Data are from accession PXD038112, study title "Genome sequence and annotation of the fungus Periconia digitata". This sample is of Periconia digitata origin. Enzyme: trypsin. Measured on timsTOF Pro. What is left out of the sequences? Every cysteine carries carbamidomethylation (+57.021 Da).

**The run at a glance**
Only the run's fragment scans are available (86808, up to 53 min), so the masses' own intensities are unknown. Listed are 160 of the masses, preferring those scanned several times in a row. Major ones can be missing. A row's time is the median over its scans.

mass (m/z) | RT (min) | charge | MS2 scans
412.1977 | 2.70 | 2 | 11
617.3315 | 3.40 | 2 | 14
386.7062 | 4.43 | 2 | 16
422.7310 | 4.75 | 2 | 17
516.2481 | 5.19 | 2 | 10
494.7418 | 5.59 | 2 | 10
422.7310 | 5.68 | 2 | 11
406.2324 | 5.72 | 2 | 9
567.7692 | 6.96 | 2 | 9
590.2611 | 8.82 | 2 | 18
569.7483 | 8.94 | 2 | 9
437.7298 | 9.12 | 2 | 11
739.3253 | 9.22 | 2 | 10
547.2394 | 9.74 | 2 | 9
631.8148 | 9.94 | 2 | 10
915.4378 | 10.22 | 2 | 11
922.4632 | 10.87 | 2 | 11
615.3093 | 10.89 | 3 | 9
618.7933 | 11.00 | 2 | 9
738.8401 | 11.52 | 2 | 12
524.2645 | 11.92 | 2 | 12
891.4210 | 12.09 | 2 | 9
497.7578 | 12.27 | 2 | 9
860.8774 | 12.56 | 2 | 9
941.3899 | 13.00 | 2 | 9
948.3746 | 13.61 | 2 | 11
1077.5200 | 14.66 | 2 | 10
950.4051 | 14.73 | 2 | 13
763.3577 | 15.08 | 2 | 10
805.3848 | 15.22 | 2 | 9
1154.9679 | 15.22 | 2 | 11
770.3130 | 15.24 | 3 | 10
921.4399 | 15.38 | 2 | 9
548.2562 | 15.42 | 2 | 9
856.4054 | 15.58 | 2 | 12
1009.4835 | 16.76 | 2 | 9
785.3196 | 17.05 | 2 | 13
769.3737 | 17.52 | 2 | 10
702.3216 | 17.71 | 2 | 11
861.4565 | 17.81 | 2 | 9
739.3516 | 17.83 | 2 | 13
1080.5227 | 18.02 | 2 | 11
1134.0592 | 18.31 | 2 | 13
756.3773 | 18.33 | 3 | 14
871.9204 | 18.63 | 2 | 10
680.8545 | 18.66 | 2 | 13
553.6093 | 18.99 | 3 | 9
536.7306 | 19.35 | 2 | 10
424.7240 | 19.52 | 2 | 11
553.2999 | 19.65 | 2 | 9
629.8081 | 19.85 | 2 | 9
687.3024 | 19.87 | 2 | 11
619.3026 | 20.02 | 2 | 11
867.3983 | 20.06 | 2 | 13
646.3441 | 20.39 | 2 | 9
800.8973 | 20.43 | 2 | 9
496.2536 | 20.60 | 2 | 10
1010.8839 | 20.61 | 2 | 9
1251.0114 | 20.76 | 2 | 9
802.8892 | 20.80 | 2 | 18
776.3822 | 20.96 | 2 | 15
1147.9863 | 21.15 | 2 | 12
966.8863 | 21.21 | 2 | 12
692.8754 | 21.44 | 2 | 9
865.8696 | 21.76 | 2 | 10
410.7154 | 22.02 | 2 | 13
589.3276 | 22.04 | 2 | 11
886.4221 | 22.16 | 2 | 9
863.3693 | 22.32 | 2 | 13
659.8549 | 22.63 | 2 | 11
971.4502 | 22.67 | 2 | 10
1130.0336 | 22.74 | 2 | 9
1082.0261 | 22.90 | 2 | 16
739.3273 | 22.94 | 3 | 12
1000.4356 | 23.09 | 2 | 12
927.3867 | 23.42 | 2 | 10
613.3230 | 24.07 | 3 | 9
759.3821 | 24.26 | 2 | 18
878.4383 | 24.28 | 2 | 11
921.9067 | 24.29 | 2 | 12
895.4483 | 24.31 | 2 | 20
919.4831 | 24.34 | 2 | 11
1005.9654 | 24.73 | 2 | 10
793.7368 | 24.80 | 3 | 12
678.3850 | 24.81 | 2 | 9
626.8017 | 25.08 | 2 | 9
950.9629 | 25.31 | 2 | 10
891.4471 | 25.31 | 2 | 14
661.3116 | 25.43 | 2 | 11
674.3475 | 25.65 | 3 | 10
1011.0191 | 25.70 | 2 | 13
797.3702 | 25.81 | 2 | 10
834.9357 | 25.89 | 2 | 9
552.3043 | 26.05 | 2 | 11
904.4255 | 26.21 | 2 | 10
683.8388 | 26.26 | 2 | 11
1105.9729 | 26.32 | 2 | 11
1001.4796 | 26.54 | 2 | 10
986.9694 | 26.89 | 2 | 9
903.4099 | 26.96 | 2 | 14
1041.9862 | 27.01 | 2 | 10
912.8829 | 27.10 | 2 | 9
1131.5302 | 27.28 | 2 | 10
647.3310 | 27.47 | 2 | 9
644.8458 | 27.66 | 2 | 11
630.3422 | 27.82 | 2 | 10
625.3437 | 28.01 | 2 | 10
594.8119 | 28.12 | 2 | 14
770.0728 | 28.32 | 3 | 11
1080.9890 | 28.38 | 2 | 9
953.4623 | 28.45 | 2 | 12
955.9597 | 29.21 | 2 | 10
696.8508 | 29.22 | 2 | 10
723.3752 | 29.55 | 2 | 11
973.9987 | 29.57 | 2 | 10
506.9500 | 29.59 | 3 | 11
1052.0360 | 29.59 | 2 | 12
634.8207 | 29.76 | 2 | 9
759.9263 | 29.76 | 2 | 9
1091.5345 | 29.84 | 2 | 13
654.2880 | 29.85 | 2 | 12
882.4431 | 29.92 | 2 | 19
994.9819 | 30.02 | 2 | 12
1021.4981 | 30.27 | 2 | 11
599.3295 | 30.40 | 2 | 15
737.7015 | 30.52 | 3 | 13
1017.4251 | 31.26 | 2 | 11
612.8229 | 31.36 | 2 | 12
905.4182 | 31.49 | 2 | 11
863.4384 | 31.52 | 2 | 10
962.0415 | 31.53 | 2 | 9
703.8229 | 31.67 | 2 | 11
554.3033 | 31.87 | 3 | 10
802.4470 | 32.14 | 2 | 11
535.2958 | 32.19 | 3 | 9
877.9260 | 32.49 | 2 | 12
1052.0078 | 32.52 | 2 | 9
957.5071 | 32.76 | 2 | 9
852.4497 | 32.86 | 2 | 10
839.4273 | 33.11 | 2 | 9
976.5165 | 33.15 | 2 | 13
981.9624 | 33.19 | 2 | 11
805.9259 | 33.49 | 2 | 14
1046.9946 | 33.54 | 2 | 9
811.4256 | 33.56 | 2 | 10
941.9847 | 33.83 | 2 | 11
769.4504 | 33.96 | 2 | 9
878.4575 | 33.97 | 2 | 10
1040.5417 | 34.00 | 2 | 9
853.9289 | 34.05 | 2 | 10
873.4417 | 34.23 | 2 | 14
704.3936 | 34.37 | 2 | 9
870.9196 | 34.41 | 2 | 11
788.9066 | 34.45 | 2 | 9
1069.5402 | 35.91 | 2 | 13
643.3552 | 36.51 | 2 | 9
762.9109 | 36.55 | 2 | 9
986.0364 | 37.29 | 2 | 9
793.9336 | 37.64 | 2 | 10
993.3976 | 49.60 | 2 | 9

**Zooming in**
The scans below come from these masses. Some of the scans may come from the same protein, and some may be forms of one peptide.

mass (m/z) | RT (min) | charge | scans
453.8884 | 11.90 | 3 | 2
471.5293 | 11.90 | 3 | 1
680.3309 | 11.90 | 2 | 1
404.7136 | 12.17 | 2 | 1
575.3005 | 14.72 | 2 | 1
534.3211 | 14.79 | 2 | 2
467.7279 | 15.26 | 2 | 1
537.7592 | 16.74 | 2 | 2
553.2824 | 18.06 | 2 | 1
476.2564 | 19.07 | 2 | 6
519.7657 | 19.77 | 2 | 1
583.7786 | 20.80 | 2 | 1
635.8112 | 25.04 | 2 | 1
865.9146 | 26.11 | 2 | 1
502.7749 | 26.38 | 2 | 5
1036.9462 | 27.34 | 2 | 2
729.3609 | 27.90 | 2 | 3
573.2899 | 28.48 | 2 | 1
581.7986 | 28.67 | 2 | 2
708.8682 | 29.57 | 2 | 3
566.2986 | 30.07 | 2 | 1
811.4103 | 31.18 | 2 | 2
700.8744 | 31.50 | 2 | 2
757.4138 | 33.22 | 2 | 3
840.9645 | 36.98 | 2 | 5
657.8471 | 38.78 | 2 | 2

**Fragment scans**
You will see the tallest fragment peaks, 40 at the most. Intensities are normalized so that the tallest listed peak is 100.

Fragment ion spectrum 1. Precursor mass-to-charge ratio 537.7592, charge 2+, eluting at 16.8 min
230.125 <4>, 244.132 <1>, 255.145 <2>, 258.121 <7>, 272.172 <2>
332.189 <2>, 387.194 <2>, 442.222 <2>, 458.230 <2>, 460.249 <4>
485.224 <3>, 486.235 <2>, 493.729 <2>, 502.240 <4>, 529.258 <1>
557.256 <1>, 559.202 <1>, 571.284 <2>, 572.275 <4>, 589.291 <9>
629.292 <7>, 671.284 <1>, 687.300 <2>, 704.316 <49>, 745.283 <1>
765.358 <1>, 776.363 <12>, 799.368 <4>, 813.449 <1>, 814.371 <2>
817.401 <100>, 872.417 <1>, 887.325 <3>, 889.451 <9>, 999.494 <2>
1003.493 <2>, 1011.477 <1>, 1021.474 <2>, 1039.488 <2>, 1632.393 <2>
Assigned peaks:
| m/z | ion |
|---|---|
| 230.13 | a2 |
| 244.13 | y2-NH3 |
| 258.12 | b2 |
| 332.19 | y3 |
| 460.25 | y4 |
| 486.24 | b4 |
| 493.73 | y8-NH3²⁺ |
| 502.24 | y8²⁺ |
| 529.26 | precursor-NH3²⁺ |
| 571.28 | y5-H2O |
| 572.28 | y5-NH3 |
| 589.29 | y5 |
| 687.30 | y6-NH3 |
| 704.32 | y6 |
| 814.37 | b7 |
| 817.40 | y7 |
| 1003.49 | y8 |
Potential peptides:
* AWLDEQANK	99%
Source protein: Fatty acid synthase subunit alpha (PDIGIT_LOCUS13350, A0A9W4UQV6)

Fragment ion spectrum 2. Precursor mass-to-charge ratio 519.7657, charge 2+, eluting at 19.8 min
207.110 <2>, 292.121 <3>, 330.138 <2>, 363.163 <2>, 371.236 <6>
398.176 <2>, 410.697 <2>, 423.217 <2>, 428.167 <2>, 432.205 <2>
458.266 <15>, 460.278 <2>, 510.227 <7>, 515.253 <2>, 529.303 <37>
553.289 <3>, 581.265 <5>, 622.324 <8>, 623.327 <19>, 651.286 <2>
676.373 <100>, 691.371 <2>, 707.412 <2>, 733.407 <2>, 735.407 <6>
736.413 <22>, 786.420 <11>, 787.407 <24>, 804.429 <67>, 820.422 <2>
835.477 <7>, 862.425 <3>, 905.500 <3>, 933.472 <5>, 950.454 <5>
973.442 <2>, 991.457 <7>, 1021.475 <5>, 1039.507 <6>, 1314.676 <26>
Assigned peaks:
| m/z | ion |
|---|---|
| 207.11 | a2 |
| 363.16 | b3 |
| 371.24 | y3 |
| 458.27 | y4 |
| 510.23 | b4 |
| 529.30 | y5 |
| 581.27 | b5 |
| 676.37 | y6 |
| 786.42 | y7-H2O |
| 787.41 | y7-NH3 |
| 804.43 | y7 |
| 950.45 | y8-NH3 |
Potential peptides:
* AYQFASPVR	99%
Source protein: Fatty acid synthase subunit alpha (PDIGIT_LOCUS13350, A0A9W4UQV6)

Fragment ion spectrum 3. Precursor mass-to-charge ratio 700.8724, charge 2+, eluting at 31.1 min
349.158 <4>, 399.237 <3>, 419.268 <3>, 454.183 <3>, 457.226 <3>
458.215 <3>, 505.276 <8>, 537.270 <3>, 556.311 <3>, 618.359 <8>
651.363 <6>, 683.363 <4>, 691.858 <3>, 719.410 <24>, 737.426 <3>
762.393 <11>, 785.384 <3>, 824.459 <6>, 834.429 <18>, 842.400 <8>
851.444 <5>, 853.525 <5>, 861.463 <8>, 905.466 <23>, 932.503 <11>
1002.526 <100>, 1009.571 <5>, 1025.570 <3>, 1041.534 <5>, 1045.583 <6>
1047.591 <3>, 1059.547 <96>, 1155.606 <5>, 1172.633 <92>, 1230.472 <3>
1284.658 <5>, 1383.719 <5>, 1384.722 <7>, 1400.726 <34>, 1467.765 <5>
Assigned peaks:
| m/z | ion |
|---|---|
| 505.28 | y5 |
| 618.36 | y6 |
| 691.86 | precursor-H2O²⁺ |
| 719.41 | y7 |
| 834.43 | y8 |
| 905.47 | y9 |
| 1002.53 | y10 |
| 1041.53 | y11-H2O |
| 1059.55 | y11 |
| 1155.61 | y12-NH3 |
| 1172.63 | y12 |
| 1284.66 | y13-NH3 |
Potential peptides:
* VEIGPADTLGVMAK	99%
Source protein: Fatty acid synthase subunit alpha (PDIGIT_LOCUS13350, A0A9W4UQV6)

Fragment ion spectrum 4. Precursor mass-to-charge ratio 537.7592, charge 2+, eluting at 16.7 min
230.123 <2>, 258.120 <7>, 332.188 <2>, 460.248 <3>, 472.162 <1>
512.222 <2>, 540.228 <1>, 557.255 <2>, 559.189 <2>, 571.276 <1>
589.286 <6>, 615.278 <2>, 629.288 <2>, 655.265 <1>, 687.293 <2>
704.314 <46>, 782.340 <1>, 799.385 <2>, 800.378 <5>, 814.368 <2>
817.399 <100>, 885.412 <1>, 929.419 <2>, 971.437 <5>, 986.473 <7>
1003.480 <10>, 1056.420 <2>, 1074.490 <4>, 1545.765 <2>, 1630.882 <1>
Same precursor as scan 1 and at about the same time. Shared peaks include that scan's b2, b7, y3, y4, y5, y6, y7 and y8.
Assigned peaks:
| m/z | ion |
|---|---|
| 230.12 | a2 |
| 258.12 | b2 |
| 332.19 | y3 |
| 460.25 | y4 |
| 571.28 | y5-H2O |
| 589.29 | y5 |
| 615.28 | b5 |
| 687.29 | y6-NH3 |
| 704.31 | y6 |
| 799.39 | y7-H2O |
| 800.38 | y7-NH3 |
| 814.37 | b7 |
| 817.40 | y7 |
| 1003.48 | y8 |
Potential peptides:
* AWLDEQANK	99%
Source protein: Fatty acid synthase subunit alpha (PDIGIT_LOCUS13350, A0A9W4UQV6)

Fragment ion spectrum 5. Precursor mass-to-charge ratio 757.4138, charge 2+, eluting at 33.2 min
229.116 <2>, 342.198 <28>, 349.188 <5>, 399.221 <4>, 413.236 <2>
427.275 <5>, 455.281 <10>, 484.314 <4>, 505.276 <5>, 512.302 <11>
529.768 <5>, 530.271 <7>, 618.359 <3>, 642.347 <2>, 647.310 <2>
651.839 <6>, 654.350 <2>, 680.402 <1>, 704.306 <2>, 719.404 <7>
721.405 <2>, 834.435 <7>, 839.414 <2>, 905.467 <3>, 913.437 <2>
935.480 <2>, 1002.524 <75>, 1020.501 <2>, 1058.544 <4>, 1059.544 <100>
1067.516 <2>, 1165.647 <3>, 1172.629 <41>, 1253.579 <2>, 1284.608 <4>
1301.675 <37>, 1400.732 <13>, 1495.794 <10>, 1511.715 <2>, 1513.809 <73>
Relative to scan 3, the neutral mass is about 113.08 Da heavier. Recurring here: scan 3's y5, y6, y7, y8, y9, y10, y11 and y12.
Assigned peaks:
| m/z | ion |
|---|---|
| 229.12 | internal-VE |
| 342.20 | b3 |
| 349.19 | y3 |
| 399.22 | internal-VEIG |
| 455.28 | b4 |
| 505.28 | y5 |
| 512.30 | b5 |
| 530.27 | y11²⁺ |
| 618.36 | y6 |
| 680.40 | b7 |
| 719.40 | y7 |
| 834.44 | y8 |
| 905.47 | y9 |
| 1002.52 | y10 |
| 1059.54 | y11 |
| 1165.65 | b12 |
| 1172.63 | y12 |
| 1301.68 | y13 |
| 1400.73 | y14 |
| 1513.81 | precursor |
Potential peptides:
* IVEIGPADTLGVMAK	99%
Source protein: Fatty acid synthase subunit alpha (PDIGIT_LOCUS13350, A0A9W4UQV6)

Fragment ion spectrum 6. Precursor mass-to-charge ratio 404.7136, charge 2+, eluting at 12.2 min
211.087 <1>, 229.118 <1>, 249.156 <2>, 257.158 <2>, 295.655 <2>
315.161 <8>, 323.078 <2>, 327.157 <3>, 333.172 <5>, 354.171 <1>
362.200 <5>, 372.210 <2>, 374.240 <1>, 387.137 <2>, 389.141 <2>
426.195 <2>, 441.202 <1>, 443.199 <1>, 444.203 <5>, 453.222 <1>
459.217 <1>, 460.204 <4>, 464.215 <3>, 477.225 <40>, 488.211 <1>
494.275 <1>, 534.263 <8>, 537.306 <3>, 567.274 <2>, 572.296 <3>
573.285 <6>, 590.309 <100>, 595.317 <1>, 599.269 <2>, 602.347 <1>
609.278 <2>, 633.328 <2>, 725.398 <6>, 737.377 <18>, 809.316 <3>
Assigned peaks:
| m/z | ion |
|---|---|
| 229.12 | internal-LD |
| 257.16 | y2-H2O |
| 295.66 | y5²⁺ |
| 362.20 | y3 |
| 444.20 | internal-LDSQ |
| 459.22 | y4-H2O |
| 460.20 | y4-NH3 |
| 477.23 | y4 |
| 572.30 | y5-H2O |
| 573.29 | y5-NH3 |
| 590.31 | y5 |
| 737.38 | y6 |
Potential peptides:
* AFLDSQK	99%
Source protein: Fatty acid synthase subunit alpha (PDIGIT_LOCUS13350, A0A9W4UQV6)

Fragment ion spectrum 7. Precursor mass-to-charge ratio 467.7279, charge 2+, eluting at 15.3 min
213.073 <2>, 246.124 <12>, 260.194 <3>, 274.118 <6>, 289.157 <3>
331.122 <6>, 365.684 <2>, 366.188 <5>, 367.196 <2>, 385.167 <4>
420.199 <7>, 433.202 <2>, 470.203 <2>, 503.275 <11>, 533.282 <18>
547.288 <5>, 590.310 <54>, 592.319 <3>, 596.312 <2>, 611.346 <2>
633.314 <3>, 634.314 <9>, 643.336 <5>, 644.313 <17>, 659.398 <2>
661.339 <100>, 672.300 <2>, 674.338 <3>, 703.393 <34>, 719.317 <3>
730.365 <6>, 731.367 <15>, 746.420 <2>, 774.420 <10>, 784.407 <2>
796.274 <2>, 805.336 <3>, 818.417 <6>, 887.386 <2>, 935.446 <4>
Assigned peaks:
| m/z | ion |
|---|---|
| 246.12 | a2 |
| 274.12 | b2 |
| 289.16 | y2 |
| 420.20 | y3 |
| 533.28 | y4 |
| 644.31 | y5-NH3 |
| 661.34 | y5 |
| 774.42 | y6 |
Potential peptides:
* CIQIMNR	99%
Source protein: Fatty acid synthase subunit alpha (PDIGIT_LOCUS13350, A0A9W4UQV6)
Likely also present: DDLSGADIK (2+), giving y2 260.19, y5 503.28, y6 590.31, y7 703.39, y8 818.42

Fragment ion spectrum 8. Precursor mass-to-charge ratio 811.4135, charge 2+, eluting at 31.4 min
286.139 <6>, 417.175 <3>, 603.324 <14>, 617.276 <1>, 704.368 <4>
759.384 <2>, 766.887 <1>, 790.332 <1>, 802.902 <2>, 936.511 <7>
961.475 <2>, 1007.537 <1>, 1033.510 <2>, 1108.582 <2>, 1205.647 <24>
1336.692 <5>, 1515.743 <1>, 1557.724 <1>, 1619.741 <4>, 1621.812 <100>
Assigned peaks:
| m/z | ion |
|---|---|
| 286.14 | b3 |
| 417.18 | b4 |
| 603.32 | y11²⁺ |
| 704.37 | y13²⁺ |
| 802.90 | precursor-NH3²⁺ |
| 936.51 | y8 |
| 1007.54 | y9 |
| 1033.51 | b10 |
| 1108.58 | y10 |
| 1205.65 | y11 |
| 1336.69 | y12 |
| 1621.81 | precursor |
Potential peptides:
* DVAMPTAPHLDIDVK	99%
Source protein: Fatty acid synthase subunit alpha (PDIGIT_LOCUS13350, A0A9W4UQV6)

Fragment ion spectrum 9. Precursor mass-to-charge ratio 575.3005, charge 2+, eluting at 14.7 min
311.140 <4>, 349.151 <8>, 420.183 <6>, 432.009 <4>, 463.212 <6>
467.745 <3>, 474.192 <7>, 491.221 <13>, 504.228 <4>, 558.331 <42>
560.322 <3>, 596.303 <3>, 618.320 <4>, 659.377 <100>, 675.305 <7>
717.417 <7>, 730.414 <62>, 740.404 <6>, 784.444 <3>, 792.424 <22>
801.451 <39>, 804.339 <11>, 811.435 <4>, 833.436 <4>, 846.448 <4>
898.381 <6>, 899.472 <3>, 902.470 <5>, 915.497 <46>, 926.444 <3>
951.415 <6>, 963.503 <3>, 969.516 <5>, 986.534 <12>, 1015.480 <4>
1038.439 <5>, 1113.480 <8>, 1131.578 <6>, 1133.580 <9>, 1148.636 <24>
Assigned peaks:
| m/z | ion |
|---|---|
| 349.15 | b3 |
| 420.18 | b4 |
| 474.19 | b5-NH3 |
| 491.22 | b5 |
| 558.33 | y6 |
| 659.38 | y7 |
| 730.41 | y8 |
| 801.45 | y9 |
| 915.50 | y10 |
| 986.53 | y11 |
Potential peptides:
* YANAATGGLVGR	99%
Source protein: UDENN domain-containing protein (PDIGIT_LOCUS711, A0A9W4U3H6)

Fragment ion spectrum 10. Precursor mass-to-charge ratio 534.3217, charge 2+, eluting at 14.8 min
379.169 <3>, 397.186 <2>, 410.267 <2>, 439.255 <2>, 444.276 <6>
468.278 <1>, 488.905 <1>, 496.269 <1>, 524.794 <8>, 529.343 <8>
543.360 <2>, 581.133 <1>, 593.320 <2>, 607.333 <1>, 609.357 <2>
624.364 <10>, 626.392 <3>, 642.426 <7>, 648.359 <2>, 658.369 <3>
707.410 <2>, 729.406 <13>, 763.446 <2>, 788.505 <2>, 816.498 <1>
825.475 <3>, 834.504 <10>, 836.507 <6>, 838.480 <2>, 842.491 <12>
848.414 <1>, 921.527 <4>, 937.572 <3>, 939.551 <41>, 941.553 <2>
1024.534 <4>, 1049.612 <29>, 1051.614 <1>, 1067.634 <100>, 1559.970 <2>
Assigned peaks:
| m/z | ion |
|---|---|
| 410.27 | b4 |
| 444.28 | y4 |
| 496.27 | internal-PLADV |
| 593.32 | internal-PLADVP |
| 607.33 | b6-NH3 |
| 624.36 | b6 |
| 658.37 | y6 |
| 729.41 | y7 |
| 816.50 | b8-H2O |
| 825.48 | y8-NH3 |
| 834.50 | b8 |
| 842.49 | y8 |
| 921.53 | b9 |
| 939.55 | y9 |
| 1067.63 | precursor |
Potential peptides:
* KPLADVPLSK	99%
Source protein: Fatty acid synthase subunit alpha (PDIGIT_LOCUS13350, A0A9W4UQV6)

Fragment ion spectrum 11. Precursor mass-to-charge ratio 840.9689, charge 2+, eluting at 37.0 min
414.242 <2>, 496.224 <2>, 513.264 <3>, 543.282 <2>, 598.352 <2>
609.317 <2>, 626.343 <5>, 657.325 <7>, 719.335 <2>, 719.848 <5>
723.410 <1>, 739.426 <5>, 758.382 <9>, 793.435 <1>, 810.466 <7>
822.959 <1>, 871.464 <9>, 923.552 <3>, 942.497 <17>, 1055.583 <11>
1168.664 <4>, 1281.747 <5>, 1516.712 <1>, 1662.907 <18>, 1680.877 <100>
Assigned peaks:
| m/z | ion |
|---|---|
| 414.24 | y4 |
| 513.26 | b5 |
| 543.28 | y5 |
| 598.35 | a6 |
| 609.32 | b6-NH3 |
| 626.34 | b6 |
| 657.33 | y6 |
| 739.43 | b7 |
| 758.38 | y7 |
| 793.44 | b8-NH3 |
| 810.47 | b8 |
| 871.46 | y8 |
| 923.55 | b9 |
| 942.50 | y9 |
| 1055.58 | y10 |
| 1168.66 | y11 |
| 1281.75 | y12 |
Potential peptides:
* QDGVLLLALTNEPAAR	99%
Source protein: Fatty acid synthase subunit alpha (PDIGIT_LOCUS13350, A0A9W4UQV6)

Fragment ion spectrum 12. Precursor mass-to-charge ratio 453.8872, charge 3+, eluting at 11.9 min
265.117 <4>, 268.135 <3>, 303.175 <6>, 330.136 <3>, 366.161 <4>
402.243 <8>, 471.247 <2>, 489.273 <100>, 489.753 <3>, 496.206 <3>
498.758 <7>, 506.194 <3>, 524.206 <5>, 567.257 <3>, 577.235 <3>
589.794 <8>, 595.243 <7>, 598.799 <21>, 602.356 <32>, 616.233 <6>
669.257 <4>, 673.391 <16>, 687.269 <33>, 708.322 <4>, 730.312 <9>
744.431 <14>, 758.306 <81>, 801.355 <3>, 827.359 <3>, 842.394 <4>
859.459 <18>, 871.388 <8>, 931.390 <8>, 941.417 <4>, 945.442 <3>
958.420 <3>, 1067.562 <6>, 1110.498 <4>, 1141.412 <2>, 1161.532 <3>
Assigned peaks:
| m/z | ion |
|---|---|
| 265.12 | a2 |
| 303.18 | y2 |
| 402.24 | y3 |
| 489.27 | y4 |
| 489.75 | y9-H2O²⁺ |
| 498.76 | y9²⁺ |
| 589.79 | y11-H2O²⁺ |
| 598.80 | y11²⁺ |
| 602.36 | y5 |
| 616.23 | b5 |
| 669.26 | b6-H2O |
| 673.39 | y6 |
| 687.27 | b6 |
| 730.31 | a7 |
| 744.43 | y7 |
| 758.31 | b7 |
| 859.46 | y8 |
| 871.39 | b8 |
| 958.42 | b9 |
| 1067.56 | y10 |
Potential peptides:
* YEAHDAALSVQR	99%
Source protein: Fatty acid synthase subunit alpha (PDIGIT_LOCUS13350, A0A9W4UQV6)

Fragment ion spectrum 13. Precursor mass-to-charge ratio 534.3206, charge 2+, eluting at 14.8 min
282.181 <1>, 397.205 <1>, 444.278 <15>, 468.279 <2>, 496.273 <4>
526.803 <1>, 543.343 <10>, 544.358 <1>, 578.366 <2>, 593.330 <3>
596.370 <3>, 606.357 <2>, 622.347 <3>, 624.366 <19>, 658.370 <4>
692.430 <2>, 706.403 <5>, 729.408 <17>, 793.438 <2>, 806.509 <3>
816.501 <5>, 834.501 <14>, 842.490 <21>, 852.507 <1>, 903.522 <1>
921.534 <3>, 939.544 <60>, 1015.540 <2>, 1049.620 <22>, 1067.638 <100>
The same precursor as scan 10 and at about the same time. Shared peaks include that scan's b6, b8, b9, y4, y6, y7, y8 and y9.
Assigned peaks:
| m/z | ion |
|---|---|
| 282.18 | internal-PLA |
| 397.21 | internal-PLAD |
| 444.28 | y4 |
| 496.27 | internal-PLADV |
| 543.34 | y5 |
| 596.37 | a6 |
| 606.36 | b6-H2O |
| 624.37 | b6 |
| 658.37 | y6 |
| 729.41 | y7 |
| 806.51 | a8 |
| 834.50 | b8 |
| 842.49 | y8 |
| 903.52 | b9-H2O |
| 921.53 | b9 |
| 939.54 | y9 |
| 1067.64 | precursor |
Potential peptides:
* KPLADVPLSK	99%
Source protein: Fatty acid synthase subunit alpha (PDIGIT_LOCUS13350, A0A9W4UQV6)

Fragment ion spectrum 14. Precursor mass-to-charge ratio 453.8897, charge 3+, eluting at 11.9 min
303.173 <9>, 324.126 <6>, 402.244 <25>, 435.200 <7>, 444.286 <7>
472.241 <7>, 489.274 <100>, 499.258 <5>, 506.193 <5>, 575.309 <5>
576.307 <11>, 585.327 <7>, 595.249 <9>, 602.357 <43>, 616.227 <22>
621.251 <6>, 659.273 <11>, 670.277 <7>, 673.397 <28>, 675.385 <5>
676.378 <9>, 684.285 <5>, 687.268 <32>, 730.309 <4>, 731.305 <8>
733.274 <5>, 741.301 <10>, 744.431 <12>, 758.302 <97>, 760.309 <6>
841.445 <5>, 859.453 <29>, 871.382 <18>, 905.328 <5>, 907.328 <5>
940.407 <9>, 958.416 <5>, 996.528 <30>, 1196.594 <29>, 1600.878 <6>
Same precursor as scan 12 and at about the same time. Recurring here: that scan's b9, y2, y3, y4, y5, y6, y7 and y8.
Assigned peaks:
| m/z | ion |
|---|---|
| 303.17 | y2 |
| 324.13 | internal-AHD |
| 402.24 | y3 |
| 472.24 | y4-NH3 |
| 489.27 | y4 |
| 585.33 | y5-NH3 |
| 602.36 | y5 |
| 616.23 | b5 |
| 659.27 | a6 |
| 673.40 | y6 |
| 687.27 | b6 |
| 730.31 | a7 |
| 744.43 | y7 |
| 758.30 | b7 |
| 841.45 | y8-H2O |
| 859.45 | y8 |
| 871.38 | b8 |
| 940.41 | b9-H2O |
| 958.42 | b9 |
| 996.53 | y9 |
| 1196.59 | y11 |
Potential peptides:
* YEAHDAALSVQR	99%
Source protein: Fatty acid synthase subunit alpha (PDIGIT_LOCUS13350, A0A9W4UQV6)

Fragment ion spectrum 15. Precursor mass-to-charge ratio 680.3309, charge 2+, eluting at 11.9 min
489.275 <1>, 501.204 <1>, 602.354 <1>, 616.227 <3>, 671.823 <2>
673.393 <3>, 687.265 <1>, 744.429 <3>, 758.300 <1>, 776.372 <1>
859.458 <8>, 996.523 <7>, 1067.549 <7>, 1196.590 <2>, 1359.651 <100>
Same neutral mass as scan 14, in a different charge state and at about the same time. Recurring here: that scan's b7, y4, y5, y6, y7, y8, y9 and y11.
Assigned peaks:
| m/z | ion |
|---|---|
| 489.28 | y4 |
| 501.20 | b4 |
| 602.35 | y5 |
| 616.23 | b5 |
| 671.82 | precursor-NH3²⁺ |
| 673.39 | y6 |
| 687.27 | b6 |
| 744.43 | y7 |
| 758.30 | b7 |
| 859.46 | y8 |
| 996.52 | y9 |
| 1067.55 | y10 |
| 1196.59 | y11 |
| 1359.65 | precursor |
Potential peptides:
* YEAHDAALSVQR	99%
Source protein: Fatty acid synthase subunit alpha (PDIGIT_LOCUS13350, A0A9W4UQV6)

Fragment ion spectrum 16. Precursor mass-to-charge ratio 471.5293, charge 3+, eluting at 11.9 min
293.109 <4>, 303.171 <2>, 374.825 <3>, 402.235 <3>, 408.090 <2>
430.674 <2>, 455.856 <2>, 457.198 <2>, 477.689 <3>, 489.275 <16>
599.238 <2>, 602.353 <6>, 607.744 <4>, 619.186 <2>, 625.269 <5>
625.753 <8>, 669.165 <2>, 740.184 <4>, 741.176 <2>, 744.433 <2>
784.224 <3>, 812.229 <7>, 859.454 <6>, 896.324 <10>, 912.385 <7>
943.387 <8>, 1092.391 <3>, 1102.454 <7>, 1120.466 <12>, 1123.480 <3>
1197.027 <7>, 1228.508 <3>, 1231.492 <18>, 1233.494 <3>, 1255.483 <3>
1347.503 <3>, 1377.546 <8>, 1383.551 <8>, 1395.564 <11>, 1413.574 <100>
Against scan 14, this peptide measures about 52.92 Da heavier. The peaks in common include that scan's y4, y5 and y7. Moved by the same mass: scan 14's b6 to 740.18, y8 to 912.39.
Assigned peaks:
| m/z | ion |
|---|---|
| 293.11 | b2 |
| 489.28 | y4 |
| 602.35 | y5 |
| 625.27 | y11²⁺ |
| 740.18 | b6 |
| 744.43 | y7 |
| 912.39 | y8 |
| 1092.39 | b10-H2O |
| 1102.45 | y10-H2O |
| 1120.47 | y10 |
| 1231.49 | y11-H2O |
Potential peptides:
* YEAHDAALSVQR, carrying an iron(III) ion in place of three protons (+52.911 Da) at an undetermined site	90%
Source protein: Fatty acid synthase subunit alpha (PDIGIT_LOCUS13350, A0A9W4UQV6)

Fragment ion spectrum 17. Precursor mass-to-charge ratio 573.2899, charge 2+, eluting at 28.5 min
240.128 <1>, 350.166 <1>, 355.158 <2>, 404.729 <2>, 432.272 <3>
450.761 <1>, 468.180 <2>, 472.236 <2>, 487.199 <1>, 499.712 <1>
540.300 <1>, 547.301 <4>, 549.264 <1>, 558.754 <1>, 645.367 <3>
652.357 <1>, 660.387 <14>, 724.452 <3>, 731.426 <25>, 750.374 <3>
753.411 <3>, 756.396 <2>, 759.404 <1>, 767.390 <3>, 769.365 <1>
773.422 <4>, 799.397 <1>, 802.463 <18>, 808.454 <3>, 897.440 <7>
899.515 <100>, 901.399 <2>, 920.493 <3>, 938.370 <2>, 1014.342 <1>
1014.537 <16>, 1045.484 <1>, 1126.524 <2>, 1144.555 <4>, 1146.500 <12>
Assigned peaks:
| m/z | ion |
|---|---|
| 355.16 | internal-DPAA |
| 547.30 | y5 |
| 660.39 | y6 |
| 731.43 | y7 |
| 802.46 | y8 |
| 899.52 | y9 |
| 1014.54 | y10 |
Potential peptides:
* MDPAAIDALTK	99%
Source protein: Fatty acid synthase subunit alpha (PDIGIT_LOCUS13350, A0A9W4UQV6)

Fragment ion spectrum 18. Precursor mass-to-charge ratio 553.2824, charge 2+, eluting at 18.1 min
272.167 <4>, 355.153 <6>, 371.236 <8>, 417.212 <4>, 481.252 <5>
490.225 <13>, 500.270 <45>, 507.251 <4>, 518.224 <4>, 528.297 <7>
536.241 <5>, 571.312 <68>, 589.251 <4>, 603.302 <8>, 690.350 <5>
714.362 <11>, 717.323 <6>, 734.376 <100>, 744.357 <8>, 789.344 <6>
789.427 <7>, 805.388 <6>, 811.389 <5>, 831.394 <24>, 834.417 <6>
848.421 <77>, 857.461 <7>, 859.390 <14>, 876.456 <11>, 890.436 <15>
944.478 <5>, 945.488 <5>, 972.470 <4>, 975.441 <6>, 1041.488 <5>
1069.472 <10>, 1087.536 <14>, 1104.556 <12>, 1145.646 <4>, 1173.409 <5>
Assigned peaks:
| m/z | ion |
|---|---|
| 272.17 | y2 |
| 355.15 | b4-NH3 |
| 371.24 | y3 |
| 481.25 | y8²⁺ |
| 500.27 | y4 |
| 518.22 | b5-NH3 |
| 571.31 | y5 |
| 589.25 | b6-NH3 |
| 734.38 | y6 |
| 831.39 | y7-NH3 |
| 848.42 | y7 |
| 944.48 | y8-NH3 |
| 945.49 | y8-NH3 13C |
Potential peptides:
* GSLNYAEVPR	99%
Source protein: Fatty acid synthase subunit alpha (PDIGIT_LOCUS13350, A0A9W4UQV6)

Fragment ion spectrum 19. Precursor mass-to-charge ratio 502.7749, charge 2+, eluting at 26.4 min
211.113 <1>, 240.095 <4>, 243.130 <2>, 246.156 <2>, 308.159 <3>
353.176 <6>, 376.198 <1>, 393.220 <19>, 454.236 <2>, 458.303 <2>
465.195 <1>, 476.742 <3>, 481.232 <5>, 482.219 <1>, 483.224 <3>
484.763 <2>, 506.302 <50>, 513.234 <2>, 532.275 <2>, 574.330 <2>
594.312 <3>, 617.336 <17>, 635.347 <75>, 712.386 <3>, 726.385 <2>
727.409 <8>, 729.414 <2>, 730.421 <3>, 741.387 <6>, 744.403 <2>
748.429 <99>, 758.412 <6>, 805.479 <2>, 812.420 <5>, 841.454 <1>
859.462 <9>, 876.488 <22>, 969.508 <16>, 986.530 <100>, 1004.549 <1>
Assigned peaks:
| m/z | ion |
|---|---|
| 240.10 | b2-NH3 |
| 243.13 | internal-LE |
| 246.16 | y2 |
| 353.18 | b3-NH3 |
| 376.20 | y3-NH3 |
| 393.22 | y3 |
| 481.23 | b4-H2O |
| 482.22 | b4-NH3 |
| 506.30 | y4 |
| 594.31 | b5-H2O |
| 617.34 | y5-H2O |
| 635.35 | y5 |
| 730.42 | y6-H2O |
| 741.39 | b6-H2O |
| 748.43 | y6 |
| 812.42 | b7-H2O |
| 859.46 | y7-NH3 |
| 876.49 | y7 |
| 1004.55 | precursor |
Potential peptides:
* QQLELFAR	99%
Source protein: Fatty acid synthase subunit alpha (PDIGIT_LOCUS13350, A0A9W4UQV6)

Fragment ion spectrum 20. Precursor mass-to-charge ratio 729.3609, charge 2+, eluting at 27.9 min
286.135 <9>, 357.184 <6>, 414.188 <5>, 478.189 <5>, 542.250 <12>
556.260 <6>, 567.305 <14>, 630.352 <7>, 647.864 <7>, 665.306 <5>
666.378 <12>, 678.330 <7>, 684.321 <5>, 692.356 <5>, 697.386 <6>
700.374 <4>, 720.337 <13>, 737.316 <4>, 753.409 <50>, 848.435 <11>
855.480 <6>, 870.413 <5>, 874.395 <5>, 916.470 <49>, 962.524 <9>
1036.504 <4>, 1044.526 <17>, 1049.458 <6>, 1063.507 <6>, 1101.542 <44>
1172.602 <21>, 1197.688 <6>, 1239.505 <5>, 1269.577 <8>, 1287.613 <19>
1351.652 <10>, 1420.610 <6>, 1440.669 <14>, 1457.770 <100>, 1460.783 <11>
Assigned peaks:
| m/z | ion |
|---|---|
| 286.14 | b3 |
| 357.18 | b4 |
| 414.19 | b5 |
| 542.25 | b6 |
| 567.31 | y5 |
| 666.38 | y6 |
| 692.36 | y13-NH3²⁺ |
| 753.41 | y7 |
| 874.40 | b9-NH3 |
| 916.47 | y8 |
| 1044.53 | y9 |
| 1063.51 | b11 |
| 1101.54 | y10 |
| 1172.60 | y11 |
| 1269.58 | y12-H2O |
| 1287.61 | y12 |
Potential peptides:
* GLDAGQYSVATTFK	99%
Source protein: 3-dehydrosphinganine reductase (PDIGIT_LOCUS766, A0A9W4XDE1)

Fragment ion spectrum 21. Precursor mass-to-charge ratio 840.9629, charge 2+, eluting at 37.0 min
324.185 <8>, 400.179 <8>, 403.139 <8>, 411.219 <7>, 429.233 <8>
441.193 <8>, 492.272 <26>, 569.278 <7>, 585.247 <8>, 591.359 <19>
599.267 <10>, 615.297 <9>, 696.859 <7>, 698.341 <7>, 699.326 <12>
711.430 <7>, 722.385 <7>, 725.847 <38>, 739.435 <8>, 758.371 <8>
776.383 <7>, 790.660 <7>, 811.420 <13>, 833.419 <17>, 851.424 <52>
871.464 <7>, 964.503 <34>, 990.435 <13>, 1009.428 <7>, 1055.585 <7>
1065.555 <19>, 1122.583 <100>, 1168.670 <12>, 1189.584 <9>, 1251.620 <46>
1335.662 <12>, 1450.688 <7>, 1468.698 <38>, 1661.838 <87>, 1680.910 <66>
Same precursor as scan 11 and at about the same time. The peaks in common include that scan's b7, y8, y10 and y11.
Assigned peaks:
| m/z | ion |
|---|---|
| 400.18 | b4 |
| 739.44 | b7 |
| 871.46 | y8 |
| 1055.59 | y10 |
| 1168.67 | y11 |
Potential peptides:
* QDGVLLLALTNEPAAR	90%
Source protein: Fatty acid synthase subunit alpha (PDIGIT_LOCUS13350, A0A9W4UQV6)

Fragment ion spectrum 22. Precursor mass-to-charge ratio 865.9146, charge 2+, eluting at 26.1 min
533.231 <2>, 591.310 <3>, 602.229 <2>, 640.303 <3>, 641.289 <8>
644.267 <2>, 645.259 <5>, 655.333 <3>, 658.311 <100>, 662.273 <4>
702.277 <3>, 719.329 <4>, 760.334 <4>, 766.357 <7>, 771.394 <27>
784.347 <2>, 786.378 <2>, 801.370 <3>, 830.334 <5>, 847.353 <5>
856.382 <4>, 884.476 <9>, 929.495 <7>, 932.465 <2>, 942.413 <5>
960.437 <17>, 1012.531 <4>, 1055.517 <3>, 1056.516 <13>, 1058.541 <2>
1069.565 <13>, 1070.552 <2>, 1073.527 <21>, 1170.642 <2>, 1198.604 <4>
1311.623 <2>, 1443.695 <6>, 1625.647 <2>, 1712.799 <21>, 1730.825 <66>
Assigned peaks:
| m/z | ion |
|---|---|
| 533.23 | b5 |
| 640.30 | y6-H2O |
| 641.29 | y6-NH3 |
| 644.27 | b6-H2O |
| 645.26 | b6-NH3 |
| 658.31 | y6 |
| 662.27 | b6 |
| 702.28 | b7-NH3 |
| 771.39 | y7 |
| 830.33 | b8-NH3 |
| 847.35 | b8 |
| 884.48 | y8 |
| 942.41 | b9-H2O |
| 960.44 | b9 |
| 1012.53 | y9 |
| 1055.52 | b10-H2O |
| 1056.52 | b10-NH3 |
| 1069.57 | y10 |
| 1073.53 | b10 |
| 1198.60 | y11 |
| 1443.70 | y13 |
| 1730.83 | precursor |
Potential peptides:
* SLSMNEGQIIPNENGK	90%
Source protein: Fatty acid synthase subunit alpha (PDIGIT_LOCUS13350, A0A9W4UQV6)

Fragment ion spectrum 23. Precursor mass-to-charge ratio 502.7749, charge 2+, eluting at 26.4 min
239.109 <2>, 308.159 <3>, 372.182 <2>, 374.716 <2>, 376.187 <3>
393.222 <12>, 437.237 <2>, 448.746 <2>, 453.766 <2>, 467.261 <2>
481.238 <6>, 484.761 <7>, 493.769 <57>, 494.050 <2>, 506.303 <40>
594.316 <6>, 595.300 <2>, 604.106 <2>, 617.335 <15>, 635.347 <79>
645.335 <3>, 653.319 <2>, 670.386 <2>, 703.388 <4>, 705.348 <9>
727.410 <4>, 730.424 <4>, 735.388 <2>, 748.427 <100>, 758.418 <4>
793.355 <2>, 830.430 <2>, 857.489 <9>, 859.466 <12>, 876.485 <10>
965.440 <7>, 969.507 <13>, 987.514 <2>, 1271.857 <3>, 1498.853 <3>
The same precursor as scan 19 and at about the same time. The peaks in common include scan 19's y3, y4, y5, y6 and y7.
Assigned peaks:
| m/z | ion |
|---|---|
| 239.11 | b2-H2O |
| 374.72 | y6²⁺ |
| 393.22 | y3 |
| 481.24 | b4-H2O |
| 493.77 | precursor-H2O²⁺ |
| 506.30 | y4 |
| 594.32 | b5-H2O |
| 595.30 | b5-NH3 |
| 617.34 | y5-H2O |
| 635.35 | y5 |
| 730.42 | y6-H2O |
| 748.43 | y6 |
| 830.43 | b7 |
| 859.47 | y7-NH3 |
| 876.49 | y7 |
Potential peptides:
* QQLELFAR	99%
Source protein: Fatty acid synthase subunit alpha (PDIGIT_LOCUS13350, A0A9W4UQV6)

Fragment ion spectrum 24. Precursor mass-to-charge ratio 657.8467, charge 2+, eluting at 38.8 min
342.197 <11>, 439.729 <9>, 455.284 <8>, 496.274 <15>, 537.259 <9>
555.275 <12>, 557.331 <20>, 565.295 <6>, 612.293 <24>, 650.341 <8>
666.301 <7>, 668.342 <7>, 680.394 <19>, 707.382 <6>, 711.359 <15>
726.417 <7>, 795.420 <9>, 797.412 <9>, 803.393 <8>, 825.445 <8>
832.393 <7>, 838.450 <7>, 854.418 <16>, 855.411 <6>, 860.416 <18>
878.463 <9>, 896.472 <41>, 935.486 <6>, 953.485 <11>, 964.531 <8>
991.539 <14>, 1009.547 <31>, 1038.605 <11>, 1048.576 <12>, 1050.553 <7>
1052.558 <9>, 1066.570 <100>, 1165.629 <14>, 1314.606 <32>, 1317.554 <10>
Relative to scan 5, this peptide measures about 199.13 Da lighter. Shared peaks include scan 5's b3, b4, b7 and b12. Moved by the same mass: scan 5's y10 to 803.39 (y8 here), y11 to 860.42 (y9 here).
Assigned peaks:
| m/z | ion |
|---|---|
| 342.20 | b3 |
| 455.28 | b4 |
| 555.28 | internal-PADTLG |
| 680.39 | b7 |
| 795.42 | b8 |
| 803.39 | y8 |
| 860.42 | y9 |
| 878.46 | b9-H2O |
| 896.47 | b9 |
| 991.54 | b10-H2O |
| 1009.55 | b10 |
| 1048.58 | b11-H2O |
| 1066.57 | b11 |
| 1165.63 | b12 |
Potential peptides:
* IVEIGPADTLGVM	99%
Source protein: Fatty acid synthase subunit alpha (PDIGIT_LOCUS13350, A0A9W4UQV6)

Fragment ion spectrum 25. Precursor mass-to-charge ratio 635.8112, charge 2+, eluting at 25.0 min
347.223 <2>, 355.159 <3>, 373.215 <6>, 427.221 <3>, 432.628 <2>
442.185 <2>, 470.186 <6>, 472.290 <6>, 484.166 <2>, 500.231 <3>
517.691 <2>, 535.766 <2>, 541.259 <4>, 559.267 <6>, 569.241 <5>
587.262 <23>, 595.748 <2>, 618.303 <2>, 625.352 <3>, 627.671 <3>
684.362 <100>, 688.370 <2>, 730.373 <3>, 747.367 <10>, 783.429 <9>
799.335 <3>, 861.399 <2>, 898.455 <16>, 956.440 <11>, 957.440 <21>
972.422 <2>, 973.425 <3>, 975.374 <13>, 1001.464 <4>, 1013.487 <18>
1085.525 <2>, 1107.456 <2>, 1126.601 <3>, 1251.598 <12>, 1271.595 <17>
Assigned peaks:
| m/z | ion |
|---|---|
| 355.16 | b4-H2O |
| 373.22 | y3 |
| 470.19 | b5-H2O |
| 472.29 | y4 |
| 559.27 | a6 |
| 587.26 | b6 |
| 684.36 | y6 |
| 783.43 | y7 |
| 799.34 | b8 |
| 898.46 | y8 |
| 1013.49 | y9 |
Potential peptides:
* SGLDDVPDVPTR	99%
Source protein: UDENN domain-containing protein (PDIGIT_LOCUS711, A0A9W4U3H6)

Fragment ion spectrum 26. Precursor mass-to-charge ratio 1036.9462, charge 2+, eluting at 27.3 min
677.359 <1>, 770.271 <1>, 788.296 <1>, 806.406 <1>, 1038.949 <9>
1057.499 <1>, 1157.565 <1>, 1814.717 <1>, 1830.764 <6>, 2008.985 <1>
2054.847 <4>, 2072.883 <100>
Assigned peaks:
| m/z | ion |
|---|---|
| 677.36 | y7 |
| 770.27 | b7-H2O |
| 788.30 | b7 |
| 806.41 | y8 |
| 1157.57 | y11 |
| 1830.76 | y17 |
| 2072.88 | precursor |
Potential peptides:
* IEEGDDEQTSYEAAMGSIK	90%
Source protein: 3-dehydrosphinganine reductase (PDIGIT_LOCUS766, A0A9W4XDE1)

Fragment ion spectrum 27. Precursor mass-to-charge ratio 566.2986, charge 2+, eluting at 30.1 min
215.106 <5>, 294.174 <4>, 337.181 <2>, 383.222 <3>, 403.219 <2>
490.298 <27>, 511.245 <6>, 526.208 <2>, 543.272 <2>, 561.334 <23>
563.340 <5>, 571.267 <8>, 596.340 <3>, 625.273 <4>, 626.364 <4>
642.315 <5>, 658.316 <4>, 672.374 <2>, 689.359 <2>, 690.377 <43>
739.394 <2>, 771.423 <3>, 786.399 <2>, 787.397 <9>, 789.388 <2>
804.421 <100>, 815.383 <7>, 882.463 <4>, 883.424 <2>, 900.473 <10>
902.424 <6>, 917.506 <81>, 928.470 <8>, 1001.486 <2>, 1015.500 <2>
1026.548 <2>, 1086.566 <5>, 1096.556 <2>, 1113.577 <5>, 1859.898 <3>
Assigned peaks:
| m/z | ion |
|---|---|
| 215.11 | b2 |
| 294.17 | y2 |
| 337.18 | y6-NH3²⁺ |
| 490.30 | y4 |
| 543.27 | a5 |
| 561.33 | y5 |
| 571.27 | b5 |
| 625.27 | b6-NH3 |
| 642.32 | b6 |
| 672.37 | y6-H2O |
| 690.38 | y6 |
| 786.40 | y7-H2O |
| 787.40 | y7-NH3 |
| 804.42 | y7 |
| 900.47 | y8-NH3 |
| 917.51 | y8 |
Potential peptides:
* DVLNEAPVFK	99%
Source protein: Fatty acid synthase subunit alpha (PDIGIT_LOCUS13350, A0A9W4UQV6)

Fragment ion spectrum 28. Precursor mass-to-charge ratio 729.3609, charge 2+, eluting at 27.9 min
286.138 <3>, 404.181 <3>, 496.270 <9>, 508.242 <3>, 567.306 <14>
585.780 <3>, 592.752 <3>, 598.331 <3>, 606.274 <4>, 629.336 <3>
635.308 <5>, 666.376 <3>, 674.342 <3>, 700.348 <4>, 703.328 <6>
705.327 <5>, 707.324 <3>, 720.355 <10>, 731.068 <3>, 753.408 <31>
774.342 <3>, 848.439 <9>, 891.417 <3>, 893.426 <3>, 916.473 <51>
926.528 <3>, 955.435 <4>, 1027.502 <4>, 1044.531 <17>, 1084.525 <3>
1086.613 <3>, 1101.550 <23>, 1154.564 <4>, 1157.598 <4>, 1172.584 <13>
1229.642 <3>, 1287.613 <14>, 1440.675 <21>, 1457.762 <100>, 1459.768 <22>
The same precursor as scan 20 and at about the same time. Recurring here: that scan's y5, y6, y7, y8, y9, y10, y11 and y12.
Assigned peaks:
| m/z | ion |
|---|---|
| 286.14 | b3 |
| 496.27 | y4 |
| 567.31 | y5 |
| 635.31 | y12-H2O²⁺ |
| 666.38 | y6 |
| 720.36 | precursor-H2O²⁺ |
| 753.41 | y7 |
| 774.34 | b8-H2O |
| 891.42 | b9 |
| 916.47 | y8 |
| 1027.50 | y9-NH3 |
| 1044.53 | y9 |
| 1084.53 | y10-NH3 |
| 1101.55 | y10 |
| 1154.56 | y11-H2O |
| 1172.58 | y11 |
| 1287.61 | y12 |
Potential peptides:
* GLDAGQYSVATTFK	99%
Source protein: 3-dehydrosphinganine reductase (PDIGIT_LOCUS766, A0A9W4XDE1)

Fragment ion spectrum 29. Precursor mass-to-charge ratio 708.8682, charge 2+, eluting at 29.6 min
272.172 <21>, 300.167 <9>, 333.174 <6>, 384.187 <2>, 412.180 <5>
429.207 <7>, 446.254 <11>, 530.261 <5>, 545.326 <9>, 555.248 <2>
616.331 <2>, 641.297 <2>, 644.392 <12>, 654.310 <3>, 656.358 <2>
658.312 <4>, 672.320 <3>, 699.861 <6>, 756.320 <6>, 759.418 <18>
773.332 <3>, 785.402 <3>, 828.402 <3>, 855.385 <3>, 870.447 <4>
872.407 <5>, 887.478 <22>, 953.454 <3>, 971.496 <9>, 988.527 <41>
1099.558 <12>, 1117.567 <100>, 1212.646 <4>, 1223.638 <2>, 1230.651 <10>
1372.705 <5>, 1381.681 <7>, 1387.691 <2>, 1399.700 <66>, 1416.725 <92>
Assigned peaks:
| m/z | ion |
|---|---|
| 272.17 | a2 |
| 300.17 | b2 |
| 333.17 | y3 |
| 429.21 | b3 |
| 446.25 | y4 |
| 530.26 | b4 |
| 545.33 | y5 |
| 641.30 | b5-NH3 |
| 644.39 | y6 |
| 658.31 | b5 |
| 699.86 | precursor-H2O²⁺ |
| 756.32 | b6-NH3 |
| 759.42 | y7 |
| 773.33 | b6 |
| 855.39 | b7-NH3 |
| 870.45 | y8-NH3 |
| 872.41 | b7 |
| 887.48 | y8 |
| 953.45 | b8-H2O |
| 971.50 | y9-NH3 |
| 988.53 | y9 |
| 1099.56 | y10-H2O |
| 1117.57 | y10 |
| 1212.65 | y11-H2O |
| 1230.65 | y11 |
| 1416.73 | precursor |
Potential peptides:
* WIETQDVVLGEK	99%
Source protein: Fatty acid synthase subunit alpha (PDIGIT_LOCUS13350, A0A9W4UQV6)

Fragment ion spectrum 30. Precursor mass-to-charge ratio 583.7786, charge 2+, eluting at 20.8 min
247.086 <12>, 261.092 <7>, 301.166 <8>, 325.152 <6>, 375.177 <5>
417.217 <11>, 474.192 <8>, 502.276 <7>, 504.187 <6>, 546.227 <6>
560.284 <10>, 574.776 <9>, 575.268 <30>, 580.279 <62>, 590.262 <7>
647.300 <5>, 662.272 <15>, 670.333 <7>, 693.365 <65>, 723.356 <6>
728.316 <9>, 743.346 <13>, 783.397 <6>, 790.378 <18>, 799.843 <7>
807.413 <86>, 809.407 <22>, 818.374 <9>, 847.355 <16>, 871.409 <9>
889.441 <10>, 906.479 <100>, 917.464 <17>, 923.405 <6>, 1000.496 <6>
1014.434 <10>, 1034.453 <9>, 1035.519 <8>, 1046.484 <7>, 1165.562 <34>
Assigned peaks:
| m/z | ion |
|---|---|
| 261.09 | b2 |
| 417.22 | y4 |
| 574.78 | precursor-H2O²⁺ |
| 575.27 | precursor-NH3²⁺ |
| 580.28 | y5 |
| 693.37 | y6 |
| 790.38 | y7-NH3 |
| 807.41 | y7 |
| 847.36 | b7-NH3 |
| 889.44 | y8-NH3 |
| 906.48 | y8 |
| 1035.52 | y9 |
Potential peptides:
* MEVNLYNGAR	99%
Source protein: 3-dehydrosphinganine reductase (PDIGIT_LOCUS766, A0A9W4XDE1)

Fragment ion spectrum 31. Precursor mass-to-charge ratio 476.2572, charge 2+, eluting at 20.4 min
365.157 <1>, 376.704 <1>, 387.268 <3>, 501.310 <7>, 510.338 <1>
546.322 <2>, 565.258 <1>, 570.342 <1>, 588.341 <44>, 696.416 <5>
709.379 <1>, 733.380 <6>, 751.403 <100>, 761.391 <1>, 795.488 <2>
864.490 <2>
Assigned peaks:
| m/z | ion |
|---|---|
| 387.27 | y3 |
| 501.31 | y4 |
| 565.26 | b5 |
| 588.34 | y5 |
| 751.40 | y6 |
| 864.49 | y7 |
Potential peptides:
* SLYSNVIR	90%
Source protein: Fatty acid synthase subunit alpha (PDIGIT_LOCUS13350, A0A9W4UQV6)

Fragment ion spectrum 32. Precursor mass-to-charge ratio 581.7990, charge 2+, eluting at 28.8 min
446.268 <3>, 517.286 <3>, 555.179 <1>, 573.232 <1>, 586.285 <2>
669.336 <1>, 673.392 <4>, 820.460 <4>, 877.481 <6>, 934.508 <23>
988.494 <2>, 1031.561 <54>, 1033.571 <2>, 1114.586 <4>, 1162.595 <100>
Assigned peaks:
| m/z | ion |
|---|---|
| 446.27 | y4 |
| 673.39 | y6 |
| 820.46 | y7 |
| 877.48 | y8 |
| 934.51 | y9 |
| 1031.56 | y10 |
| 1162.60 | precursor |
Potential peptides:
* MPGGFNITAVR	99%
Source protein: Fatty acid synthase subunit alpha (PDIGIT_LOCUS13350, A0A9W4UQV6)

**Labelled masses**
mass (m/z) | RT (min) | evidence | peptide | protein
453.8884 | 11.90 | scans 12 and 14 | YEAHDAALSVQR | Fatty acid synthase subunit alpha (A0A9W4UQV6)
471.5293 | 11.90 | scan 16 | YEAHDAALSVQR + an iron(III) ion in place of three protons (+52.911 Da) (site open) | Fatty acid synthase subunit alpha (A0A9W4UQV6)
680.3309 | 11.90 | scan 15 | YEAHDAALSVQR | Fatty acid synthase subunit alpha (A0A9W4UQV6)
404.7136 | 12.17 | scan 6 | AFLDSQK | Fatty acid synthase subunit alpha (A0A9W4UQV6)
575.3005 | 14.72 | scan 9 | YANAATGGLVGR | UDENN domain-containing protein (A0A9W4U3H6)
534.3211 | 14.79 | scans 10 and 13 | KPLADVPLSK | Fatty acid synthase subunit alpha (A0A9W4UQV6)
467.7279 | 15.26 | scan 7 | CIQIMNR | Fatty acid synthase subunit alpha (A0A9W4UQV6)
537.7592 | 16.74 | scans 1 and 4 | AWLDEQANK | Fatty acid synthase subunit alpha (A0A9W4UQV6)
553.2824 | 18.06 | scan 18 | GSLNYAEVPR | Fatty acid synthase subunit alpha (A0A9W4UQV6)
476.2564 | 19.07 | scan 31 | SLYSNVIR | Fatty acid synthase subunit alpha (A0A9W4UQV6)
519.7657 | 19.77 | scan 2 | AYQFASPVR | Fatty acid synthase subunit alpha (A0A9W4UQV6)
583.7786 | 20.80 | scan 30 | MEVNLYNGAR | 3-dehydrosphinganine reductase (A0A9W4XDE1)
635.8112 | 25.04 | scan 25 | SGLDDVPDVPTR | UDENN domain-containing protein (A0A9W4U3H6)
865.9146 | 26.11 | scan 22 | SLSMNEGQIIPNENGK | Fatty acid synthase subunit alpha (A0A9W4UQV6)
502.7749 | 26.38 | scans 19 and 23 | QQLELFAR | Fatty acid synthase subunit alpha (A0A9W4UQV6)
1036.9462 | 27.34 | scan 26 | IEEGDDEQTSYEAAMGSIK | 3-dehydrosphinganine reductase (A0A9W4XDE1)
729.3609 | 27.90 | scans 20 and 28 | GLDAGQYSVATTFK | 3-dehydrosphinganine reductase (A0A9W4XDE1)
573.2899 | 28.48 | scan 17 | MDPAAIDALTK | Fatty acid synthase subunit alpha (A0A9W4UQV6)
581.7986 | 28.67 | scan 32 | MPGGFNITAVR | Fatty acid synthase subunit alpha (A0A9W4UQV6)
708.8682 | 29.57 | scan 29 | WIETQDVVLGEK | Fatty acid synthase subunit alpha (A0A9W4UQV6)
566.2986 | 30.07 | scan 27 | DVLNEAPVFK | Fatty acid synthase subunit alpha (A0A9W4UQV6)
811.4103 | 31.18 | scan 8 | DVAMPTAPHLDIDVK | Fatty acid synthase subunit alpha (A0A9W4UQV6)
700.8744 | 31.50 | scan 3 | VEIGPADTLGVMAK | Fatty acid synthase subunit alpha (A0A9W4UQV6)
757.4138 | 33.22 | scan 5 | IVEIGPADTLGVMAK | Fatty acid synthase subunit alpha (A0A9W4UQV6)
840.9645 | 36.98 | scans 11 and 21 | QDGVLLLALTNEPAAR | Fatty acid synthase subunit alpha (A0A9W4UQV6)
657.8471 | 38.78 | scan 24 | IVEIGPADTLGVM | Fatty acid synthase subunit alpha (A0A9W4UQV6)

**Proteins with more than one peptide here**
- Scans 1, 2, 3, 4, 5, 6, 7, 8, 10, 11, 12, 13, 14, 15, 16, 17, 18, 19, 21, 22, 23, 24, 27, 29, 31 and 32: 19 peptides of Fatty acid synthase subunit alpha (PDIGIT_LOCUS13350, A0A9W4UQV6). These scans cover residues 19-39, 44-58, 65-76, 158-167, 234-244, 258-273, 282-290, 317-327, 335-342, 354-360, 430-436, 476-510 and 565-588 of its 1862 residues.
- Scans 9 and 25: 2 peptides of UDENN domain-containing protein (PDIGIT_LOCUS711, A0A9W4U3H6). These scans cover residues 889-900 and 924-935 of its 939 residues.
- Scans 20, 26, 28 and 30: 3 peptides of 3-dehydrosphinganine reductase (PDIGIT_LOCUS766, A0A9W4XDE1). These scans cover residues 222-231 and 276-308 of its 367 residues.